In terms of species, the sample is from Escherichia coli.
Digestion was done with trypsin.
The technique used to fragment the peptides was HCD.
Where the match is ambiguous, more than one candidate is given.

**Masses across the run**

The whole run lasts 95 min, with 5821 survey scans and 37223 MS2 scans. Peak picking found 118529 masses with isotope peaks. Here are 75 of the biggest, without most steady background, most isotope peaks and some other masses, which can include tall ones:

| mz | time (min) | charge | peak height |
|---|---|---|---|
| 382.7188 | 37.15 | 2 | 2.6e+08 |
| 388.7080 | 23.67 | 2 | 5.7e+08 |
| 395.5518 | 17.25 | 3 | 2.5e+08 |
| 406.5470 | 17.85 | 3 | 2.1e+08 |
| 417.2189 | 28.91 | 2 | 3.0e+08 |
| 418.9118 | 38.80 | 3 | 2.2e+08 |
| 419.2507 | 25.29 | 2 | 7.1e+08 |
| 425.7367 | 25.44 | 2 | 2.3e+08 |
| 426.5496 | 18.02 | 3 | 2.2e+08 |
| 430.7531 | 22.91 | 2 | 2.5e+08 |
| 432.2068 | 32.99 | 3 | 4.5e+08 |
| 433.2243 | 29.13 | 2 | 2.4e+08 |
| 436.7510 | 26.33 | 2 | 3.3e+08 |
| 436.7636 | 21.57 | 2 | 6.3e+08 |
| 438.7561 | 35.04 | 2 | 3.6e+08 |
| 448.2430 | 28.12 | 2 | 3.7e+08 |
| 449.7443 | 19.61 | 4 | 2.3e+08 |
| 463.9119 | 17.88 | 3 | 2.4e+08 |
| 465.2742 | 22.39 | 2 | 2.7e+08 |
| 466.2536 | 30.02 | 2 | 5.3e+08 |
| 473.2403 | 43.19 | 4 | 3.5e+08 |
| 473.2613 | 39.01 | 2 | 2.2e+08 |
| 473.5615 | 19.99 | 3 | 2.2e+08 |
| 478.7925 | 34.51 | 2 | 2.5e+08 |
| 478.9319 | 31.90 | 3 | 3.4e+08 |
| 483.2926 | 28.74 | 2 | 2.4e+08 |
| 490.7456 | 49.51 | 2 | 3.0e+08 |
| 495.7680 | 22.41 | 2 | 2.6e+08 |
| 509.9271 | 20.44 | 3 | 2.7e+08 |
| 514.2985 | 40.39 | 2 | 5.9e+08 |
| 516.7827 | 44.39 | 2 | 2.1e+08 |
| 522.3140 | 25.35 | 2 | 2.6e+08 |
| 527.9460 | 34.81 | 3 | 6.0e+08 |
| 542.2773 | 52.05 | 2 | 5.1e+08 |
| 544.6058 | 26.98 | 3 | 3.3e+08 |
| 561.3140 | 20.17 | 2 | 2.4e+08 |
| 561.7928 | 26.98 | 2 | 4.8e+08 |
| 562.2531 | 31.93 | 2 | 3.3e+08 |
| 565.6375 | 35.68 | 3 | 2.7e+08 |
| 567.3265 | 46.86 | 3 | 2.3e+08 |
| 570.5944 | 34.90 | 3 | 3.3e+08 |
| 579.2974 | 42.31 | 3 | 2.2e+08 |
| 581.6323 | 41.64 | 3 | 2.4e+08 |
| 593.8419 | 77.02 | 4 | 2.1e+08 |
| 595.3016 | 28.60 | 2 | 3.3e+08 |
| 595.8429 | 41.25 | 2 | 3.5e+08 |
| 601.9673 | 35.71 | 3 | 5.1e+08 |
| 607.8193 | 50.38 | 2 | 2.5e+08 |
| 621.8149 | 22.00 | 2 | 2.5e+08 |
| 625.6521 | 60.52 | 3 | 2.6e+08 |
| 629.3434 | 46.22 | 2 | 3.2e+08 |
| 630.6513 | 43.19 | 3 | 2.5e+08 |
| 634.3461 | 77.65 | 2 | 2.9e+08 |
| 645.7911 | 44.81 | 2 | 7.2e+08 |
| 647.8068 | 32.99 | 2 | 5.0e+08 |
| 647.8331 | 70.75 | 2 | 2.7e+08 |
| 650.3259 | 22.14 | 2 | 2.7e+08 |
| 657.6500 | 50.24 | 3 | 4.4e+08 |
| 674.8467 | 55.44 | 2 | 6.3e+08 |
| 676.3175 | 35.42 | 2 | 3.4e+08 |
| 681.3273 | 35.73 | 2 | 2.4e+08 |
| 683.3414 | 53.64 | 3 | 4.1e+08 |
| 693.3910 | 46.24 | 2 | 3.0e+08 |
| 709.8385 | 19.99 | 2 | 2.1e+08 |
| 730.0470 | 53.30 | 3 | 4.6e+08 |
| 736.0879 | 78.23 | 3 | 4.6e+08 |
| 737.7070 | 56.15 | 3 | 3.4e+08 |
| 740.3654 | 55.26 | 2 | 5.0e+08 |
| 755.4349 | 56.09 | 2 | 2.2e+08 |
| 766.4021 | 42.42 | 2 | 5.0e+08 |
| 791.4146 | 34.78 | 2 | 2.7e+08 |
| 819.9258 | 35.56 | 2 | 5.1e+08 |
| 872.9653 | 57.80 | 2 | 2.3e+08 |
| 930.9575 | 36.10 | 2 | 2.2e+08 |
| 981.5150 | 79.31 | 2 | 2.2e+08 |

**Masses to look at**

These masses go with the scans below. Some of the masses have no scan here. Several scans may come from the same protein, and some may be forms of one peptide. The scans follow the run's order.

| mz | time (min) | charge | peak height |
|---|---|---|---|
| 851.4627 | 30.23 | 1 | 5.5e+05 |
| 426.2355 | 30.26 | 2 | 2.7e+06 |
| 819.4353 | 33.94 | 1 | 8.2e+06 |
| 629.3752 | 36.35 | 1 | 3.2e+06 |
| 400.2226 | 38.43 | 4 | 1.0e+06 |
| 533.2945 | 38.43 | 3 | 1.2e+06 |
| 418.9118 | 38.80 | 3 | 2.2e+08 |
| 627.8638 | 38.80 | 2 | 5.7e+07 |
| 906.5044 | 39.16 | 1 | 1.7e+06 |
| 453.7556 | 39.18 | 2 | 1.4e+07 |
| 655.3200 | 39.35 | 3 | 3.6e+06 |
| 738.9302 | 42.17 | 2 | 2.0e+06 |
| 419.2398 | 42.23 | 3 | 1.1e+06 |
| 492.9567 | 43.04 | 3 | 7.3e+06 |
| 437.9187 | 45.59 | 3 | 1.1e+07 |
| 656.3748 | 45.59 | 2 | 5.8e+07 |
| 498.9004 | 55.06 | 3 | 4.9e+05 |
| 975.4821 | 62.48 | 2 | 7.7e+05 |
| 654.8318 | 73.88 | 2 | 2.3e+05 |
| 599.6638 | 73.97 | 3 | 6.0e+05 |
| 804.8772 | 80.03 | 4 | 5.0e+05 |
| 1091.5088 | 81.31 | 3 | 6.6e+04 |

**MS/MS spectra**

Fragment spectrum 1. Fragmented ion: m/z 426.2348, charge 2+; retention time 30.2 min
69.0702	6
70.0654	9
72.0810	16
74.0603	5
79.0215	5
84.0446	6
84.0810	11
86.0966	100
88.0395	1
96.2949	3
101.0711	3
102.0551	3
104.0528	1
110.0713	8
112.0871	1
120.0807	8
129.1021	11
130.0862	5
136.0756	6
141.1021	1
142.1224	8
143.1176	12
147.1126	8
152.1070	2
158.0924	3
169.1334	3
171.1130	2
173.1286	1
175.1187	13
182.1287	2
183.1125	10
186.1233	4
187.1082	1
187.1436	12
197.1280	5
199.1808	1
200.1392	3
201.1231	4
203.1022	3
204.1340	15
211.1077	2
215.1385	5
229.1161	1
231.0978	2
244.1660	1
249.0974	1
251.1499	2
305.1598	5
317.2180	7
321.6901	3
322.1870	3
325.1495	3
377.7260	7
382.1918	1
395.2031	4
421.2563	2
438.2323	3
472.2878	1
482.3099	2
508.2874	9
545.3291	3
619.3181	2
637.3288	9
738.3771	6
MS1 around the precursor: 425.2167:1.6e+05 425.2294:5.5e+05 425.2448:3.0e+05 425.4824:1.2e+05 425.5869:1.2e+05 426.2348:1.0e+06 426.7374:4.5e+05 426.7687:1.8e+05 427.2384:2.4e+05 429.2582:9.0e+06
What each peak is:
y1 175.1187
y2 322.1870
y3 421.2563
y4 508.2874
y5 637.3288
y6 738.3771
b2 215.1385
y1-NH3 158.0924
y2-NH3 305.1598
y5-H2O 619.3181
b2-H2O 197.1280
a2 187.1436
int. SV 187.1082
int. TE-CO 203.1022
int. TE 231.0978
imm. V 72.0810
imm. T 74.0603
imm. E-H2O 84.0446
imm. L/I 86.0966
imm. E 102.0551
imm. R-NH3 112.0871
imm. F 120.0807
What it could be: {"ITESVFR": "99%"}

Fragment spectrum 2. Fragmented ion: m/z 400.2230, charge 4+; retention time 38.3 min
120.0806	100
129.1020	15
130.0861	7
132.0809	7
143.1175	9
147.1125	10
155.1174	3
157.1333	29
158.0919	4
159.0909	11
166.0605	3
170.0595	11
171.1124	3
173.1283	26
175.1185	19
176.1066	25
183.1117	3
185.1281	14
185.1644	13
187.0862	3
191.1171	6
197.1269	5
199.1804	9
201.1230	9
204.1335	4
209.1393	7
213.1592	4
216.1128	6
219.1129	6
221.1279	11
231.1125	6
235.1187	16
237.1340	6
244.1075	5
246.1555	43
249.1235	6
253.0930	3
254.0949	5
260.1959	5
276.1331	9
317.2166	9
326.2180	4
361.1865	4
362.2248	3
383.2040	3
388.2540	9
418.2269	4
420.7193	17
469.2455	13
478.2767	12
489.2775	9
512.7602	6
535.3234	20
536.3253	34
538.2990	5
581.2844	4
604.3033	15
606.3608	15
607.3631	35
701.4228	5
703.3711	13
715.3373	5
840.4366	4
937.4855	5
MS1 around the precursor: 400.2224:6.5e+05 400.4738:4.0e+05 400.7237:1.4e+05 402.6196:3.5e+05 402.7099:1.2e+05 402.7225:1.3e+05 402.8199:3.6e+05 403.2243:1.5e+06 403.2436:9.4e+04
What each peak is:
y1 175.1185
y2 246.1555
y3 361.1865
y4 489.2775
y5 604.3033
y6 703.3711
y7 840.4366
y7^2 420.7193
y8 937.4855
y8^2 469.2455
y9^2 512.7602
b2 249.1235
y1-NH3 158.0919
b2-H2O 231.1125
a2 221.1279
imm. F 120.0806
What it could be: {"FTVLISPHVN[Deamidated]KDAR": "99%"}

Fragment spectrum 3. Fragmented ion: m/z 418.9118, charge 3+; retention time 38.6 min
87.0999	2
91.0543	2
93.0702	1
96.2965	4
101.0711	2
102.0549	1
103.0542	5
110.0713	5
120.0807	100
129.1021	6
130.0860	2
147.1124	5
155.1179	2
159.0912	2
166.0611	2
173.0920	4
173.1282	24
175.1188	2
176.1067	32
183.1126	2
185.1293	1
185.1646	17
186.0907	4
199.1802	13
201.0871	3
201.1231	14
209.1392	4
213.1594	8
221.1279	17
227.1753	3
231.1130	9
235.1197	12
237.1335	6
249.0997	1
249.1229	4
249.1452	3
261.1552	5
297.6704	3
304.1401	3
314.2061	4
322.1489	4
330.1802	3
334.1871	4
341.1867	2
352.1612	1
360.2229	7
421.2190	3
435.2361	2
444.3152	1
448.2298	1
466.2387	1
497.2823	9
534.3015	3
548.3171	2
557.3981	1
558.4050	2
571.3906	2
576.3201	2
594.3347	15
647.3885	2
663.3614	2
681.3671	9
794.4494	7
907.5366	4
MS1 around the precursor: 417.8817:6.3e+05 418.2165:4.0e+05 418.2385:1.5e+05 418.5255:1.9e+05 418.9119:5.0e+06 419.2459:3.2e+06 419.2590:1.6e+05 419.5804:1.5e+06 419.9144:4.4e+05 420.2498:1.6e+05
Against scan 2, the neutral mass is about 343.15 Da lighter. The peaks in common include that scan's b2. Moved by the same mass, divided by the ion's charge: that scan's y5 to 261.1552 (y2 here), y6 to 360.2229 (y3 here), y7 to 497.2823 (y4 here), y7^2 to 249.1452 (y4^2 here), y8 to 594.3347 (y5 here).
What each peak is:
y1 147.1124
y2 261.1552
y3 360.2229
y4 497.2823
y4^2 249.1452
y5 594.3347
y5^2 297.6704
y6 681.3671
y6^2 341.1867
y7 794.4494
y8 907.5366
b2 249.1229
y1-H2O 129.1021
y1-NH3 130.0860
y6-H2O 663.3614
b2-H2O 231.1130
b3-H2O 330.1802
a2 221.1279
int. TV-CO 173.1282
int. TV-H2O 183.1126
int. VL-CO 185.1646
int. LI-CO 199.1802
int. TV 201.1231
int. HV-CO 209.1392
int. VL 213.1594
int. LI 227.1753
int. PH 235.1197
int. HV 237.1335
int. SPH-H2O 304.1401
int. TVL 314.2061
int. SPH 322.1489
int. PHV 334.1871
int. SPHV 421.2190
int. ISPH 435.2361
int. PHVN 448.2298
imm. H 110.0713
imm. F 120.0807
What it could be: {"FTVLISPHVNK": "99%"}

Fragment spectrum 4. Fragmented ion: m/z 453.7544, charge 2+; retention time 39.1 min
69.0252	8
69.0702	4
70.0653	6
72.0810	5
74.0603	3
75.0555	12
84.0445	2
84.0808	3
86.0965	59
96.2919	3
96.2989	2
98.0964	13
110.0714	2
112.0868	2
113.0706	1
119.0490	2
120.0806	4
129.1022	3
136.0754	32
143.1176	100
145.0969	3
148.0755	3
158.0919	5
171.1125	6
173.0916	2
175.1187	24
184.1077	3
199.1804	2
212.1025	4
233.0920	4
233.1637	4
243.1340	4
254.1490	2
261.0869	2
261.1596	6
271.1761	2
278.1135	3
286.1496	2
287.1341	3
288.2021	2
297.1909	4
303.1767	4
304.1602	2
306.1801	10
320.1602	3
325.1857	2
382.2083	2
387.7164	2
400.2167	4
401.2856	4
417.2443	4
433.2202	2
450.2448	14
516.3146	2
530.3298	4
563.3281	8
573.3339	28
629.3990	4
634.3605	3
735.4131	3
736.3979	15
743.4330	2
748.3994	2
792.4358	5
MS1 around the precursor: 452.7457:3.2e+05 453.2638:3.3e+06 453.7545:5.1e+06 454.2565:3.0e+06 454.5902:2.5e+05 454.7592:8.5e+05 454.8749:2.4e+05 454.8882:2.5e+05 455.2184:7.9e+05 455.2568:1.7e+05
What each peak is:
y1 175.1187
y2 288.2021
y3 401.2856
y4 530.3298
y5 629.3990
y6 743.4330
b2 278.1135
y1-NH3 158.0919
y2-NH3 271.1761
b2-NH3 261.0869
imm. V 72.0810
imm. E-H2O 84.0445
imm. L/I 86.0965
imm. R-NH3 112.0868
imm. Y 136.0754
What it could be: {"YNVELIR": "99%"}
Probably mixed in: IGTAIFGAR (2+), giving b2 171.1125, y3 303.1767, y4 450.2448, y5 563.3281, y7 735.4131, y8 792.4358

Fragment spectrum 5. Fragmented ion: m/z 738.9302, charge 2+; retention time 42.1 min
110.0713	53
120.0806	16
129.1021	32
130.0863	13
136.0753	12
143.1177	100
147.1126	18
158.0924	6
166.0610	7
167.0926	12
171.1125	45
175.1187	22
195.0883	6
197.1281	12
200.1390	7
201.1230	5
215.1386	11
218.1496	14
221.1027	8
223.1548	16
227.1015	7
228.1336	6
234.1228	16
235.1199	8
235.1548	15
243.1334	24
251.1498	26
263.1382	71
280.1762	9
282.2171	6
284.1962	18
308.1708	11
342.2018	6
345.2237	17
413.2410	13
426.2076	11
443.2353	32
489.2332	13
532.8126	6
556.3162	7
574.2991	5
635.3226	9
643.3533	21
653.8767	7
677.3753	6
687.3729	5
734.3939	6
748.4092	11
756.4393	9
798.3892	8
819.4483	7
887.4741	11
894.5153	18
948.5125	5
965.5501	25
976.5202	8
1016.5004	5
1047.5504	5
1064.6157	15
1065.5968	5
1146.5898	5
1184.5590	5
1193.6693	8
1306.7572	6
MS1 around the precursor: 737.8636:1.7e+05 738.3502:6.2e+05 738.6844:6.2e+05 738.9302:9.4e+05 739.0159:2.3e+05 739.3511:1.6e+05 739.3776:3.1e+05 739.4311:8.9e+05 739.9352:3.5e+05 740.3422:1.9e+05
What each peak is:
y1 147.1126
y2 218.1496
y8 894.5153
y9 965.5501
y10 1064.6157
y10^2 532.8126
y11 1193.6693
y12 1306.7572
y12^2 653.8767
b2 171.1125
b3 284.1962
b4 413.2410
b10 1047.5504
y1-H2O 129.1021
y1-NH3 130.0863
y2-H2O 200.1390
y2-NH3 201.1230
a2 143.1177
int. VAG 228.1336
int. VLE 342.2018
imm. H 110.0713
What it could be: {"AVLEVAGVH[Carbamidomethyl]NVLAK": "70%"}

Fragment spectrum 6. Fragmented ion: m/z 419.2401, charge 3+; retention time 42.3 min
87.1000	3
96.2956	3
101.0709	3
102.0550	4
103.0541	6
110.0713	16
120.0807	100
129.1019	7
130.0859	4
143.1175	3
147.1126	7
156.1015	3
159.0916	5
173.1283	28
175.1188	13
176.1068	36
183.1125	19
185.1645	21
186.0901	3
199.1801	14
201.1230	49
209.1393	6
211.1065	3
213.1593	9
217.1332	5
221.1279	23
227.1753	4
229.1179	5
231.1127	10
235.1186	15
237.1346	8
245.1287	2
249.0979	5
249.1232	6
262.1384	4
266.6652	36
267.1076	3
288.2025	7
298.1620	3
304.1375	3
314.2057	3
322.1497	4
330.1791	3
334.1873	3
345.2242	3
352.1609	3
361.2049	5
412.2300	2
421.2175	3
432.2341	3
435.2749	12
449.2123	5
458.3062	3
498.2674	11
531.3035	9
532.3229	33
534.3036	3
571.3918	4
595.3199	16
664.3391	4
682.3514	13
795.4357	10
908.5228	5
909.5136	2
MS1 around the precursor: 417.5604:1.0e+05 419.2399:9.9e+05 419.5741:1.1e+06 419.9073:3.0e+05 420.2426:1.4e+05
Compared with scan 3, this peptide measures about 0.98 Da heavier. The peaks in common include scan 3's b2 and y1. Shifted by that mass, divided by the ion's charge: that scan's y2 to 262.1384, y3 to 361.2049, y4 to 498.2674, y5 to 595.3199, y5^2 to 298.1620.
What each peak is:
y1 147.1126
y2 262.1384
y3 361.2049
y4 498.2674
y5 595.3199
y5^2 298.1620
y6 682.3514
y7 795.4357
y8 908.5228
b2 249.1232
y1-H2O 129.1019
y1-NH3 130.0859
y6-H2O 664.3391
b2-H2O 231.1127
b3-H2O 330.1791
a2 221.1279
int. SPH-H2O 304.1375
int. TVL 314.2057
int. SPH 322.1497
int. PHV 334.1873
int. HVN[Deamidated] 352.1609
int. SPHV 421.2175
int. PHVN[Deamidated] 449.2123
imm. H 110.0713
imm. F 120.0807
What it could be: {"FTVLISPHVN[Deamidated]K": "99%"}

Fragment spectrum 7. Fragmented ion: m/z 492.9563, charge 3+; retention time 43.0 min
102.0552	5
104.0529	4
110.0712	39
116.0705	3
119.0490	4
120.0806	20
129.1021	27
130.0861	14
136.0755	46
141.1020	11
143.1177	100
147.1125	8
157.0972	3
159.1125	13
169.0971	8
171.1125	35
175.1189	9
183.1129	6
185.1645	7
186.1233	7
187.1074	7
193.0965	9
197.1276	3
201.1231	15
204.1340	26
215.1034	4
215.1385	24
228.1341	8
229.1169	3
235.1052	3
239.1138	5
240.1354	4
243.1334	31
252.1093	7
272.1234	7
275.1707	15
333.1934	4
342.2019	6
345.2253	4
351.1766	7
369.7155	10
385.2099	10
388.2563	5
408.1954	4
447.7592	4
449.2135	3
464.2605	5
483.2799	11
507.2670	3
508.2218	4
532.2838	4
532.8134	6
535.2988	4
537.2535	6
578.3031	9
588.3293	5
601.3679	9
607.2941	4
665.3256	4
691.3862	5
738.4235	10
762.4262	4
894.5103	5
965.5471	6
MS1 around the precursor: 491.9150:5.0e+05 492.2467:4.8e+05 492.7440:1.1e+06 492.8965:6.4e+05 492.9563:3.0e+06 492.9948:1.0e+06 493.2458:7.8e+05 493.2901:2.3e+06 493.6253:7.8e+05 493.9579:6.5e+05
What each peak is: nothing assigned
What it could be: not identified

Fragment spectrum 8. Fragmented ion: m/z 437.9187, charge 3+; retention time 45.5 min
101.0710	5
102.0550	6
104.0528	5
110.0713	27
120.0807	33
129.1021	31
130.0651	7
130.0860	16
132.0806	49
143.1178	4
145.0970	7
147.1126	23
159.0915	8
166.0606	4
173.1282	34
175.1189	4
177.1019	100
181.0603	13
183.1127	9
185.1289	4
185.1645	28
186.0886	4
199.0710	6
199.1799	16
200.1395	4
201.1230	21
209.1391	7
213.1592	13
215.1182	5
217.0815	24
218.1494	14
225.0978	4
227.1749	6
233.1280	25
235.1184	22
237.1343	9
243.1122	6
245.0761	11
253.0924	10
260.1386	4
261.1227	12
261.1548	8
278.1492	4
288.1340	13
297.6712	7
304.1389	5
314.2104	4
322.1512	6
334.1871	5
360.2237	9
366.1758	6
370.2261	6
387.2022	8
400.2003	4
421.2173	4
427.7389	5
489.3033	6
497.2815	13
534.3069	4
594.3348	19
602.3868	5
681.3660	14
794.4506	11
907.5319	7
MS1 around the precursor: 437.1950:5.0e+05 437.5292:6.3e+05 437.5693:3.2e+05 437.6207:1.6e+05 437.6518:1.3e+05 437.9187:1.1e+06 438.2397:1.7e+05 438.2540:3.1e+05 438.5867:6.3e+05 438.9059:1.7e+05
Compared with scan 3, this peptide measures about 57.02 Da heavier. Shared peaks include that scan's y2, y3, y4, y5, y5^2, y6, y7 and y8.
What each peak is:
y1 147.1126
y2 261.1548
y3 360.2237
y4 497.2815
y5 594.3348
y5^2 297.6712
y6 681.3660
y7 794.4506
y8 907.5319
y1-H2O 129.1021
y1-NH3 130.0860
b2-H2O 288.1340
b3-H2O 387.2022
a1 177.1019
a2 278.1492
int. SPH-H2O 304.1389
int. SPH 322.1512
int. PHV 334.1871
int. SPHV 421.2173
imm. H 110.0713
imm. F 120.0807
What it could be: {"[Carbamidomethyl]-FTVLISPHVNK": "70%"}

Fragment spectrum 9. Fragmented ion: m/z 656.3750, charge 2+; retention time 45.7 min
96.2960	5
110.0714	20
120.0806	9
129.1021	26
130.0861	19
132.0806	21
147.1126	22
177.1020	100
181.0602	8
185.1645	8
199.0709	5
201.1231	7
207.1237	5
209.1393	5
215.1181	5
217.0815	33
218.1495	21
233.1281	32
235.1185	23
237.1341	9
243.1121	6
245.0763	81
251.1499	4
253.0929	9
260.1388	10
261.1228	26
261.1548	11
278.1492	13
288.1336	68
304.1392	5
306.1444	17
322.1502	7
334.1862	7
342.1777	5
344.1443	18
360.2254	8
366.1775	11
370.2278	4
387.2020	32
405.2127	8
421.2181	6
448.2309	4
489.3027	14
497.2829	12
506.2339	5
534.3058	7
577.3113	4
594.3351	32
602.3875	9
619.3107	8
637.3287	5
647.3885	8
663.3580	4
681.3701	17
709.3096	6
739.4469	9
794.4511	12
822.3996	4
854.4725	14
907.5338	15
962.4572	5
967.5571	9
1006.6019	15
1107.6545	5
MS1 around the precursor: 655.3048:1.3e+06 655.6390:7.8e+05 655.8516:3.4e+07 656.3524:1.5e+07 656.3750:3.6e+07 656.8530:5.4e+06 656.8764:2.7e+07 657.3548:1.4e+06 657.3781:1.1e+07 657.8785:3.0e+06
Compared with scan 3, the neutral mass is about 57.02 Da heavier. Shared peaks include that scan's y1, y2, y3, y4, y5, y6, y7 and y8. Shifted by that mass: that scan's b2 to 306.1444.
What each peak is:
y1 147.1126
y2 261.1548
y3 360.2254
y4 497.2829
y5 594.3351
y6 681.3701
y7 794.4511
y8 907.5338
y9 1006.6019
y10 1107.6545
b2 306.1444
b3 405.2127
y1-H2O 129.1021
y1-NH3 130.0861
y5-NH3 577.3113
y6-H2O 663.3580
b2-H2O 288.1336
b3-H2O 387.2020
a1 177.1020
a2 278.1492
int. TV 201.1231
int. PH-CO 207.1237
int. HV-CO 209.1393
int. PH 235.1185
int. HV 237.1341
int. SPH-H2O 304.1392
int. SPH 322.1502
int. PHV 334.1862
int. SPHV 421.2181
int. PHVN 448.2309
imm. H 110.0714
imm. F 120.0806
What it could be: {"[Carbamidomethyl]-FTVLISPHVNK": "85%"}

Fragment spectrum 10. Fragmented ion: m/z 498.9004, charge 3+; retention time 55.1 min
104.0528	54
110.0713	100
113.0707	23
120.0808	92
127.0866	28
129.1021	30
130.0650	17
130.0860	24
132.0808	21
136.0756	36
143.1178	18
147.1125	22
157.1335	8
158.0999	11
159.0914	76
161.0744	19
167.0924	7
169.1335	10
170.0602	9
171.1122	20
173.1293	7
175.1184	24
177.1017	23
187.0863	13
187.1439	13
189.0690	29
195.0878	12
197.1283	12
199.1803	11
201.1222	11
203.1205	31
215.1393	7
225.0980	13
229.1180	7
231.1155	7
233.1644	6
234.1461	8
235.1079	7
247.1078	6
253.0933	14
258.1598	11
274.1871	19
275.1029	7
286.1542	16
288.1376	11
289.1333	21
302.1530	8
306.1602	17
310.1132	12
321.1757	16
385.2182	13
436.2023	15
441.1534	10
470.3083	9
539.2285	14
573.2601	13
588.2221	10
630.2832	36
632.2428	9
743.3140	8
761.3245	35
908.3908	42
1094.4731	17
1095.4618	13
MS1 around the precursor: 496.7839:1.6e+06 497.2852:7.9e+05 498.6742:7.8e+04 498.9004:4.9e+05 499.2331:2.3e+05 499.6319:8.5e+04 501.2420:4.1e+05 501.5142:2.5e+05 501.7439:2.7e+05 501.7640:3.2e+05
What each peak is:
y1 147.1125
y2 234.1461
y3 321.1757
y4 436.2023
y5 573.2601
y6 630.2832
y7 761.3245
y8 908.3908
y9 1094.4731
b2 171.1122
b3 302.1530
y1-H2O 129.1021
y1-NH3 130.0860
y7-H2O 743.3140
y9-NH3^2 539.2285
a2 143.1178
int. GM-CO 161.0744
int. GH-CO 167.0924
int. GM 189.0690
int. GH 195.0878
int. MV-CO 203.1205
int. HD-CO 225.0980
int. MV 231.1155
int. HD 253.0933
int. VW-CO 258.1598
int. VW 286.1542
int. GMV 288.1376
int. GHD 310.1132
int. MGHD 441.1534
imm. M 104.0528
imm. H 110.0713
imm. F 120.0808
imm. W 159.0914
What it could be: {"LGMVWFMGHDSSK": "99%"}

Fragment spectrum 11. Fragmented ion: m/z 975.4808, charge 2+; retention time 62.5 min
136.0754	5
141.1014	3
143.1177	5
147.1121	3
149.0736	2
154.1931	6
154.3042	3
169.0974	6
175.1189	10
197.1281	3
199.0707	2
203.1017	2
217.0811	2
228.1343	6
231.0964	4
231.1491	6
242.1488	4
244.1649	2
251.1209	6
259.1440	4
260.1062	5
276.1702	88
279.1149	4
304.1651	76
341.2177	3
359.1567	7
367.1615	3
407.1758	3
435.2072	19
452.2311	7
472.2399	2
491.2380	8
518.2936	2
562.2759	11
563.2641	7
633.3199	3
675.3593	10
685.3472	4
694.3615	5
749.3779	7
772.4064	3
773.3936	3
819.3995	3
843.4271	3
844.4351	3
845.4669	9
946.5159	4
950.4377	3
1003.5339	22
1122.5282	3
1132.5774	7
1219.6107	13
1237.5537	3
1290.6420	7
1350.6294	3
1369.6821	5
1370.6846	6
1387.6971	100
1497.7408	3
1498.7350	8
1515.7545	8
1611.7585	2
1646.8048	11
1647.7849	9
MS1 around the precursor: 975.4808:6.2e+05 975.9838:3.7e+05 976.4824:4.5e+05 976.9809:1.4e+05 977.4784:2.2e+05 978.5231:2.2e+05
What each peak is:
y1 175.1189
y5 491.2380
y6 562.2759
y7 675.3593
y9 845.4669
y10 946.5159
y11 1003.5339
y12 1132.5774
y13 1219.6107
y14 1290.6420
y15 1387.6971
y16 1515.7545
y17 1646.8048
b2 304.1651
b3 435.2072
b4 563.2641
y15-H2O 1369.6821
y15-H2O^2 685.3472
y16-H2O 1497.7408
y16-H2O^2 749.3779
b13-H2O 1370.6846
b15-H2O 1498.7350
a2 276.1702
int. PA-CO 141.1014
int. PA 169.0974
int. SE-H2O 199.0707
int. SE 217.0811
int. IAG 242.1488
int. FM-CO 251.1209
int. MQ 260.1062
int. FM 279.1149
int. FMQ 407.1758
What it could be: {"[Carbamidomethyl]-VFMQPASEGTGIIAGGAMR": "70%"}

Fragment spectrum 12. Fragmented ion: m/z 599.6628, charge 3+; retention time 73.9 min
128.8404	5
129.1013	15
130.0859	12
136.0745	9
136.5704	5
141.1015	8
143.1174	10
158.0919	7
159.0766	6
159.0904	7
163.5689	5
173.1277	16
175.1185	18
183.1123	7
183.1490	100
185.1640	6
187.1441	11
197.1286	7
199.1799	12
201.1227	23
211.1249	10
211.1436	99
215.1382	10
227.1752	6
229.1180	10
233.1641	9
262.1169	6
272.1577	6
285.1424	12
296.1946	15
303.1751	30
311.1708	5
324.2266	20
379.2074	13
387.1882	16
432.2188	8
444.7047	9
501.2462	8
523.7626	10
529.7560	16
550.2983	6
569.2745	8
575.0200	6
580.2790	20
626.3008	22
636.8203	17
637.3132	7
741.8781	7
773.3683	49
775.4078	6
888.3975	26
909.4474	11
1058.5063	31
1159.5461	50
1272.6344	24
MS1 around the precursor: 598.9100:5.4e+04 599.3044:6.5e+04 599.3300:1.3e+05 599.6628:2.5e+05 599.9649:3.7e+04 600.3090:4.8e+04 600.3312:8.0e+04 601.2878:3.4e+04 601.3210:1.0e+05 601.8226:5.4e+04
What each peak is: nothing assigned
What it could be: unassigned

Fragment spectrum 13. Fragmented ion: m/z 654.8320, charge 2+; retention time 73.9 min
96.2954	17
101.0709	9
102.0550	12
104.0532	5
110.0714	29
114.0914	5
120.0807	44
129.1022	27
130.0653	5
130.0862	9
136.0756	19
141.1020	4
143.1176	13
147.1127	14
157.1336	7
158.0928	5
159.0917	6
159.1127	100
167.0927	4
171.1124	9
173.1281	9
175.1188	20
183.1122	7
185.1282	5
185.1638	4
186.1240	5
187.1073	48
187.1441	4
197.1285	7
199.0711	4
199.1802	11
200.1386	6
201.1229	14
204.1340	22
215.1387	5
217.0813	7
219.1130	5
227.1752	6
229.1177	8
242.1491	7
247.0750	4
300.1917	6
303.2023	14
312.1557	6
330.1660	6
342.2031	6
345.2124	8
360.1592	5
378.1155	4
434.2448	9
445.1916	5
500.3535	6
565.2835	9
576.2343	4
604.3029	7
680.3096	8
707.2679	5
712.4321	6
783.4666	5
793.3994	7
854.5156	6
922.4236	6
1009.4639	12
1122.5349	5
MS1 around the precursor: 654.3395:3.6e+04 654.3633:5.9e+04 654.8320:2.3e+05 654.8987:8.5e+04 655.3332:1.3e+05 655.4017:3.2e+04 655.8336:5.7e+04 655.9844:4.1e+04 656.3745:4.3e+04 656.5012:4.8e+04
What each peak is:
y1 147.1127
y2 204.1340
y3 303.2023
y4 434.2448
y5 565.2835
y6 680.3096
y7 793.3994
y9 1009.4639
b2 187.1073
b3 300.1917
y1-H2O 129.1022
y1-NH3 130.0862
y2-H2O 186.1240
a2 159.1127
int. LSE-H2O 312.1557
int. LSE 330.1660
int. LDM 360.1592
int. DMM 378.1155
int. SELD 445.1916
imm. E 102.0550
imm. M 104.0532
What it could be: {"SVLSELDMMVGK": "99%"}

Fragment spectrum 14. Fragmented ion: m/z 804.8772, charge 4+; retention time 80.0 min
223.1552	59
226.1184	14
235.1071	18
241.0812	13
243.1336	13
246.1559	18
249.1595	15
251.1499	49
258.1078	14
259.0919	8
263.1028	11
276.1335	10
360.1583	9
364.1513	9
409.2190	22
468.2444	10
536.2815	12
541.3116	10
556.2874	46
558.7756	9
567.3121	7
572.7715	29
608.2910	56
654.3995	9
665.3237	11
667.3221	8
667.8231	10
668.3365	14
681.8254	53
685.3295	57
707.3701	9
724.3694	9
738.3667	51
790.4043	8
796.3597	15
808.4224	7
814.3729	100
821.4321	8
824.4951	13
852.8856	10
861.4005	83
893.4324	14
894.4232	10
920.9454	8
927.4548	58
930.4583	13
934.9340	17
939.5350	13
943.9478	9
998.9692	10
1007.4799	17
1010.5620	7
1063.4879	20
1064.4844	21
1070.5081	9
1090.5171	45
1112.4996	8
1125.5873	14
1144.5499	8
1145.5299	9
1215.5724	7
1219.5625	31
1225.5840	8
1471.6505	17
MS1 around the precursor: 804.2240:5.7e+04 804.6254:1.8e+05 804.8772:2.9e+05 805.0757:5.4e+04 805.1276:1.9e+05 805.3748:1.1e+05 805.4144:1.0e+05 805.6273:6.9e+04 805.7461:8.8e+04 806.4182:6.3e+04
What each peak is:
y2 246.1559
y3 409.2190
y4 556.2874
y5 685.3295
y6 814.3729
y7 927.4548
y8 1090.5171
y9 1219.5625
b2 251.1499
b5 536.2815
b6 665.3237
b8 893.4324
b9 1007.4799
b10^2 572.7715
b11 1215.5724
b11^2 608.2910
b12^2 681.8254
b13^2 738.3667
b15^2 861.4005
b16^2 934.9340
b17^2 998.9692
b18^2 1063.4879
y5-H2O 667.3221
y6-H2O 796.3597
b15-NH3^2 852.8856
a2 223.1552
int. YA 235.1071
int. EE-H2O 241.0812
int. EL 243.1336
int. QE 258.1078
int. EE 259.0919
int. DF 263.1028
int. FQ 276.1335
int. LMD 360.1583
What it could be: {"HIGLDELDNHAFLMDFQEYLEEFYAR with an M+1 precursor": "99%"}

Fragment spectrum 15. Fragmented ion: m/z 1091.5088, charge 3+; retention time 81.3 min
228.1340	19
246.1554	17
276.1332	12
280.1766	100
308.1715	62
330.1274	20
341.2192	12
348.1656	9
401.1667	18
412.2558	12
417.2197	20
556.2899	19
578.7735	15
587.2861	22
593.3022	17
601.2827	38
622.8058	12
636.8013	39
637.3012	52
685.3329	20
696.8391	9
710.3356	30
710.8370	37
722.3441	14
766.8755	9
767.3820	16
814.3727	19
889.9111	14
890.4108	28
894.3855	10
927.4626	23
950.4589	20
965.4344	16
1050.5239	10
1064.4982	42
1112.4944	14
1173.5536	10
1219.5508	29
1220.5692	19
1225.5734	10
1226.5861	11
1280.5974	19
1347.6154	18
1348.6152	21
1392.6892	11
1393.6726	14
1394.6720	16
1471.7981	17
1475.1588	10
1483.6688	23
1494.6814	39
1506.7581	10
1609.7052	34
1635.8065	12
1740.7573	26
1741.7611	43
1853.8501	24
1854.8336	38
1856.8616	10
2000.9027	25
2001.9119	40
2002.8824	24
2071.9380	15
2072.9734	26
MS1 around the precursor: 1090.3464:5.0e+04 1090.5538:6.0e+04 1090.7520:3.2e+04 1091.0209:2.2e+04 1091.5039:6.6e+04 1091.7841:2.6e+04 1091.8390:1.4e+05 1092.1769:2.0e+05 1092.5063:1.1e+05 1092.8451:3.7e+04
What each peak is:
y2 246.1554
y4 556.2899
y5 685.3329
y6 814.3727
y7 927.4626
y9 1219.5508
y10 1347.6154
y11 1494.6814
y12 1609.7052
y13 1740.7573
y14 1853.8501
y15 2000.9027
y16 2071.9380
b2 308.1715
b5 593.3022
b6 722.3441
b8 950.4589
b9 1064.4982
b10^2 601.2827
b11^2 636.8013
b12^2 710.3356
b13^2 766.8755
b15^2 889.9111
a2 280.1766
int. FQ 276.1332
b11^2 iso1 637.3012
b12^2 iso1 710.8370
b13^2 iso1 767.3820
b15^2 iso1 890.4108
y10 iso1 1348.6152
y13 iso1 1741.7611
y15 iso1 2001.9119
What it could be: {"H[Carbamidomethyl]IGLDELDNHAFLMDFQEYLEEFYAR": "45%", "[Carbamidomethyl]-HIGLDELDNHAFLMDFQEYLEEFYAR": "20%"}
Positional isomers that this scan does not fully resolve.

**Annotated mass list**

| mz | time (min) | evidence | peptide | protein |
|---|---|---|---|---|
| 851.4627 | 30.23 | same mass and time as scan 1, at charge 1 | ITESVFR | mukE |
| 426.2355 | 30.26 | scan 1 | ITESVFR | mukE |
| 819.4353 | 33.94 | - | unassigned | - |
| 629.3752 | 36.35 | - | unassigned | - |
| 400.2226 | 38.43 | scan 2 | FTVLISPHVN[Deamidated]KDAR | rpsJ |
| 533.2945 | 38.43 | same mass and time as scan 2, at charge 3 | FTVLISPHVN[Deamidated]KDAR | rpsJ |
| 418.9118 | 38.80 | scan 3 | FTVLISPHVNK | rpsJ |
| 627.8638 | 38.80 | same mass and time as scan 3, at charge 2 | FTVLISPHVNK | rpsJ |
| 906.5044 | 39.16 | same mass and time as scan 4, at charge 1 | YNVELIR | mukE |
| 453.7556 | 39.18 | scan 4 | YNVELIR | mukE |
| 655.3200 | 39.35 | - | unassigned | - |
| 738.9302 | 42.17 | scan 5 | AVLEVAGVH[Carbamidomethyl]NVLAK (uncertain) | rpsE, if the peptide is right |
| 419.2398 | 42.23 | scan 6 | FTVLISPHVN[Deamidated]K | rpsJ |
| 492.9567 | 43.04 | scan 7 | unassigned | - |
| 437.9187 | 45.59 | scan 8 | [Carbamidomethyl]-FTVLISPHVNK (uncertain) | rpsJ, if the peptide is right |
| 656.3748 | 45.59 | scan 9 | [Carbamidomethyl]-FTVLISPHVNK | rpsJ |
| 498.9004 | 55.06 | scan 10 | LGMVWFMGHDSSK | mukE |
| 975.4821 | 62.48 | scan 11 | [Carbamidomethyl]-VFMQPASEGTGIIAGGAMR (uncertain) | rpsE, if the peptide is right |
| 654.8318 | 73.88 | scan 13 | SVLSELDMMVGK | mukE |
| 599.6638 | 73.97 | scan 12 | unassigned | - |
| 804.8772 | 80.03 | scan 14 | HIGLDELDNHAFLMDFQEYLEEFYAR with an M+1 precursor | mukE |
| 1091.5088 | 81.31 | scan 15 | H[Carbamidomethyl]IGLDELDNHAFLMDFQEYLEEFYAR (only a guess) | mukE, if the peptide is right |

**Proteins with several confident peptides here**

- Scans 1, 4, 10, 13 and 14: 5 peptides of Chromosome partition protein MukE (mukE, Q8XDG1). These scans cover residues 26-58, 77-88, 156-168 and 171-177 of its 225 residues. Scan 15 may belong here too.
- Scans 2, 3, 6 and 9: 2 peptides of Small ribosomal subunit protein uS10 (rpsJ, P0A7R7). These scans cover residues 49-62 of its 103 residues. Scan 8 may belong here too.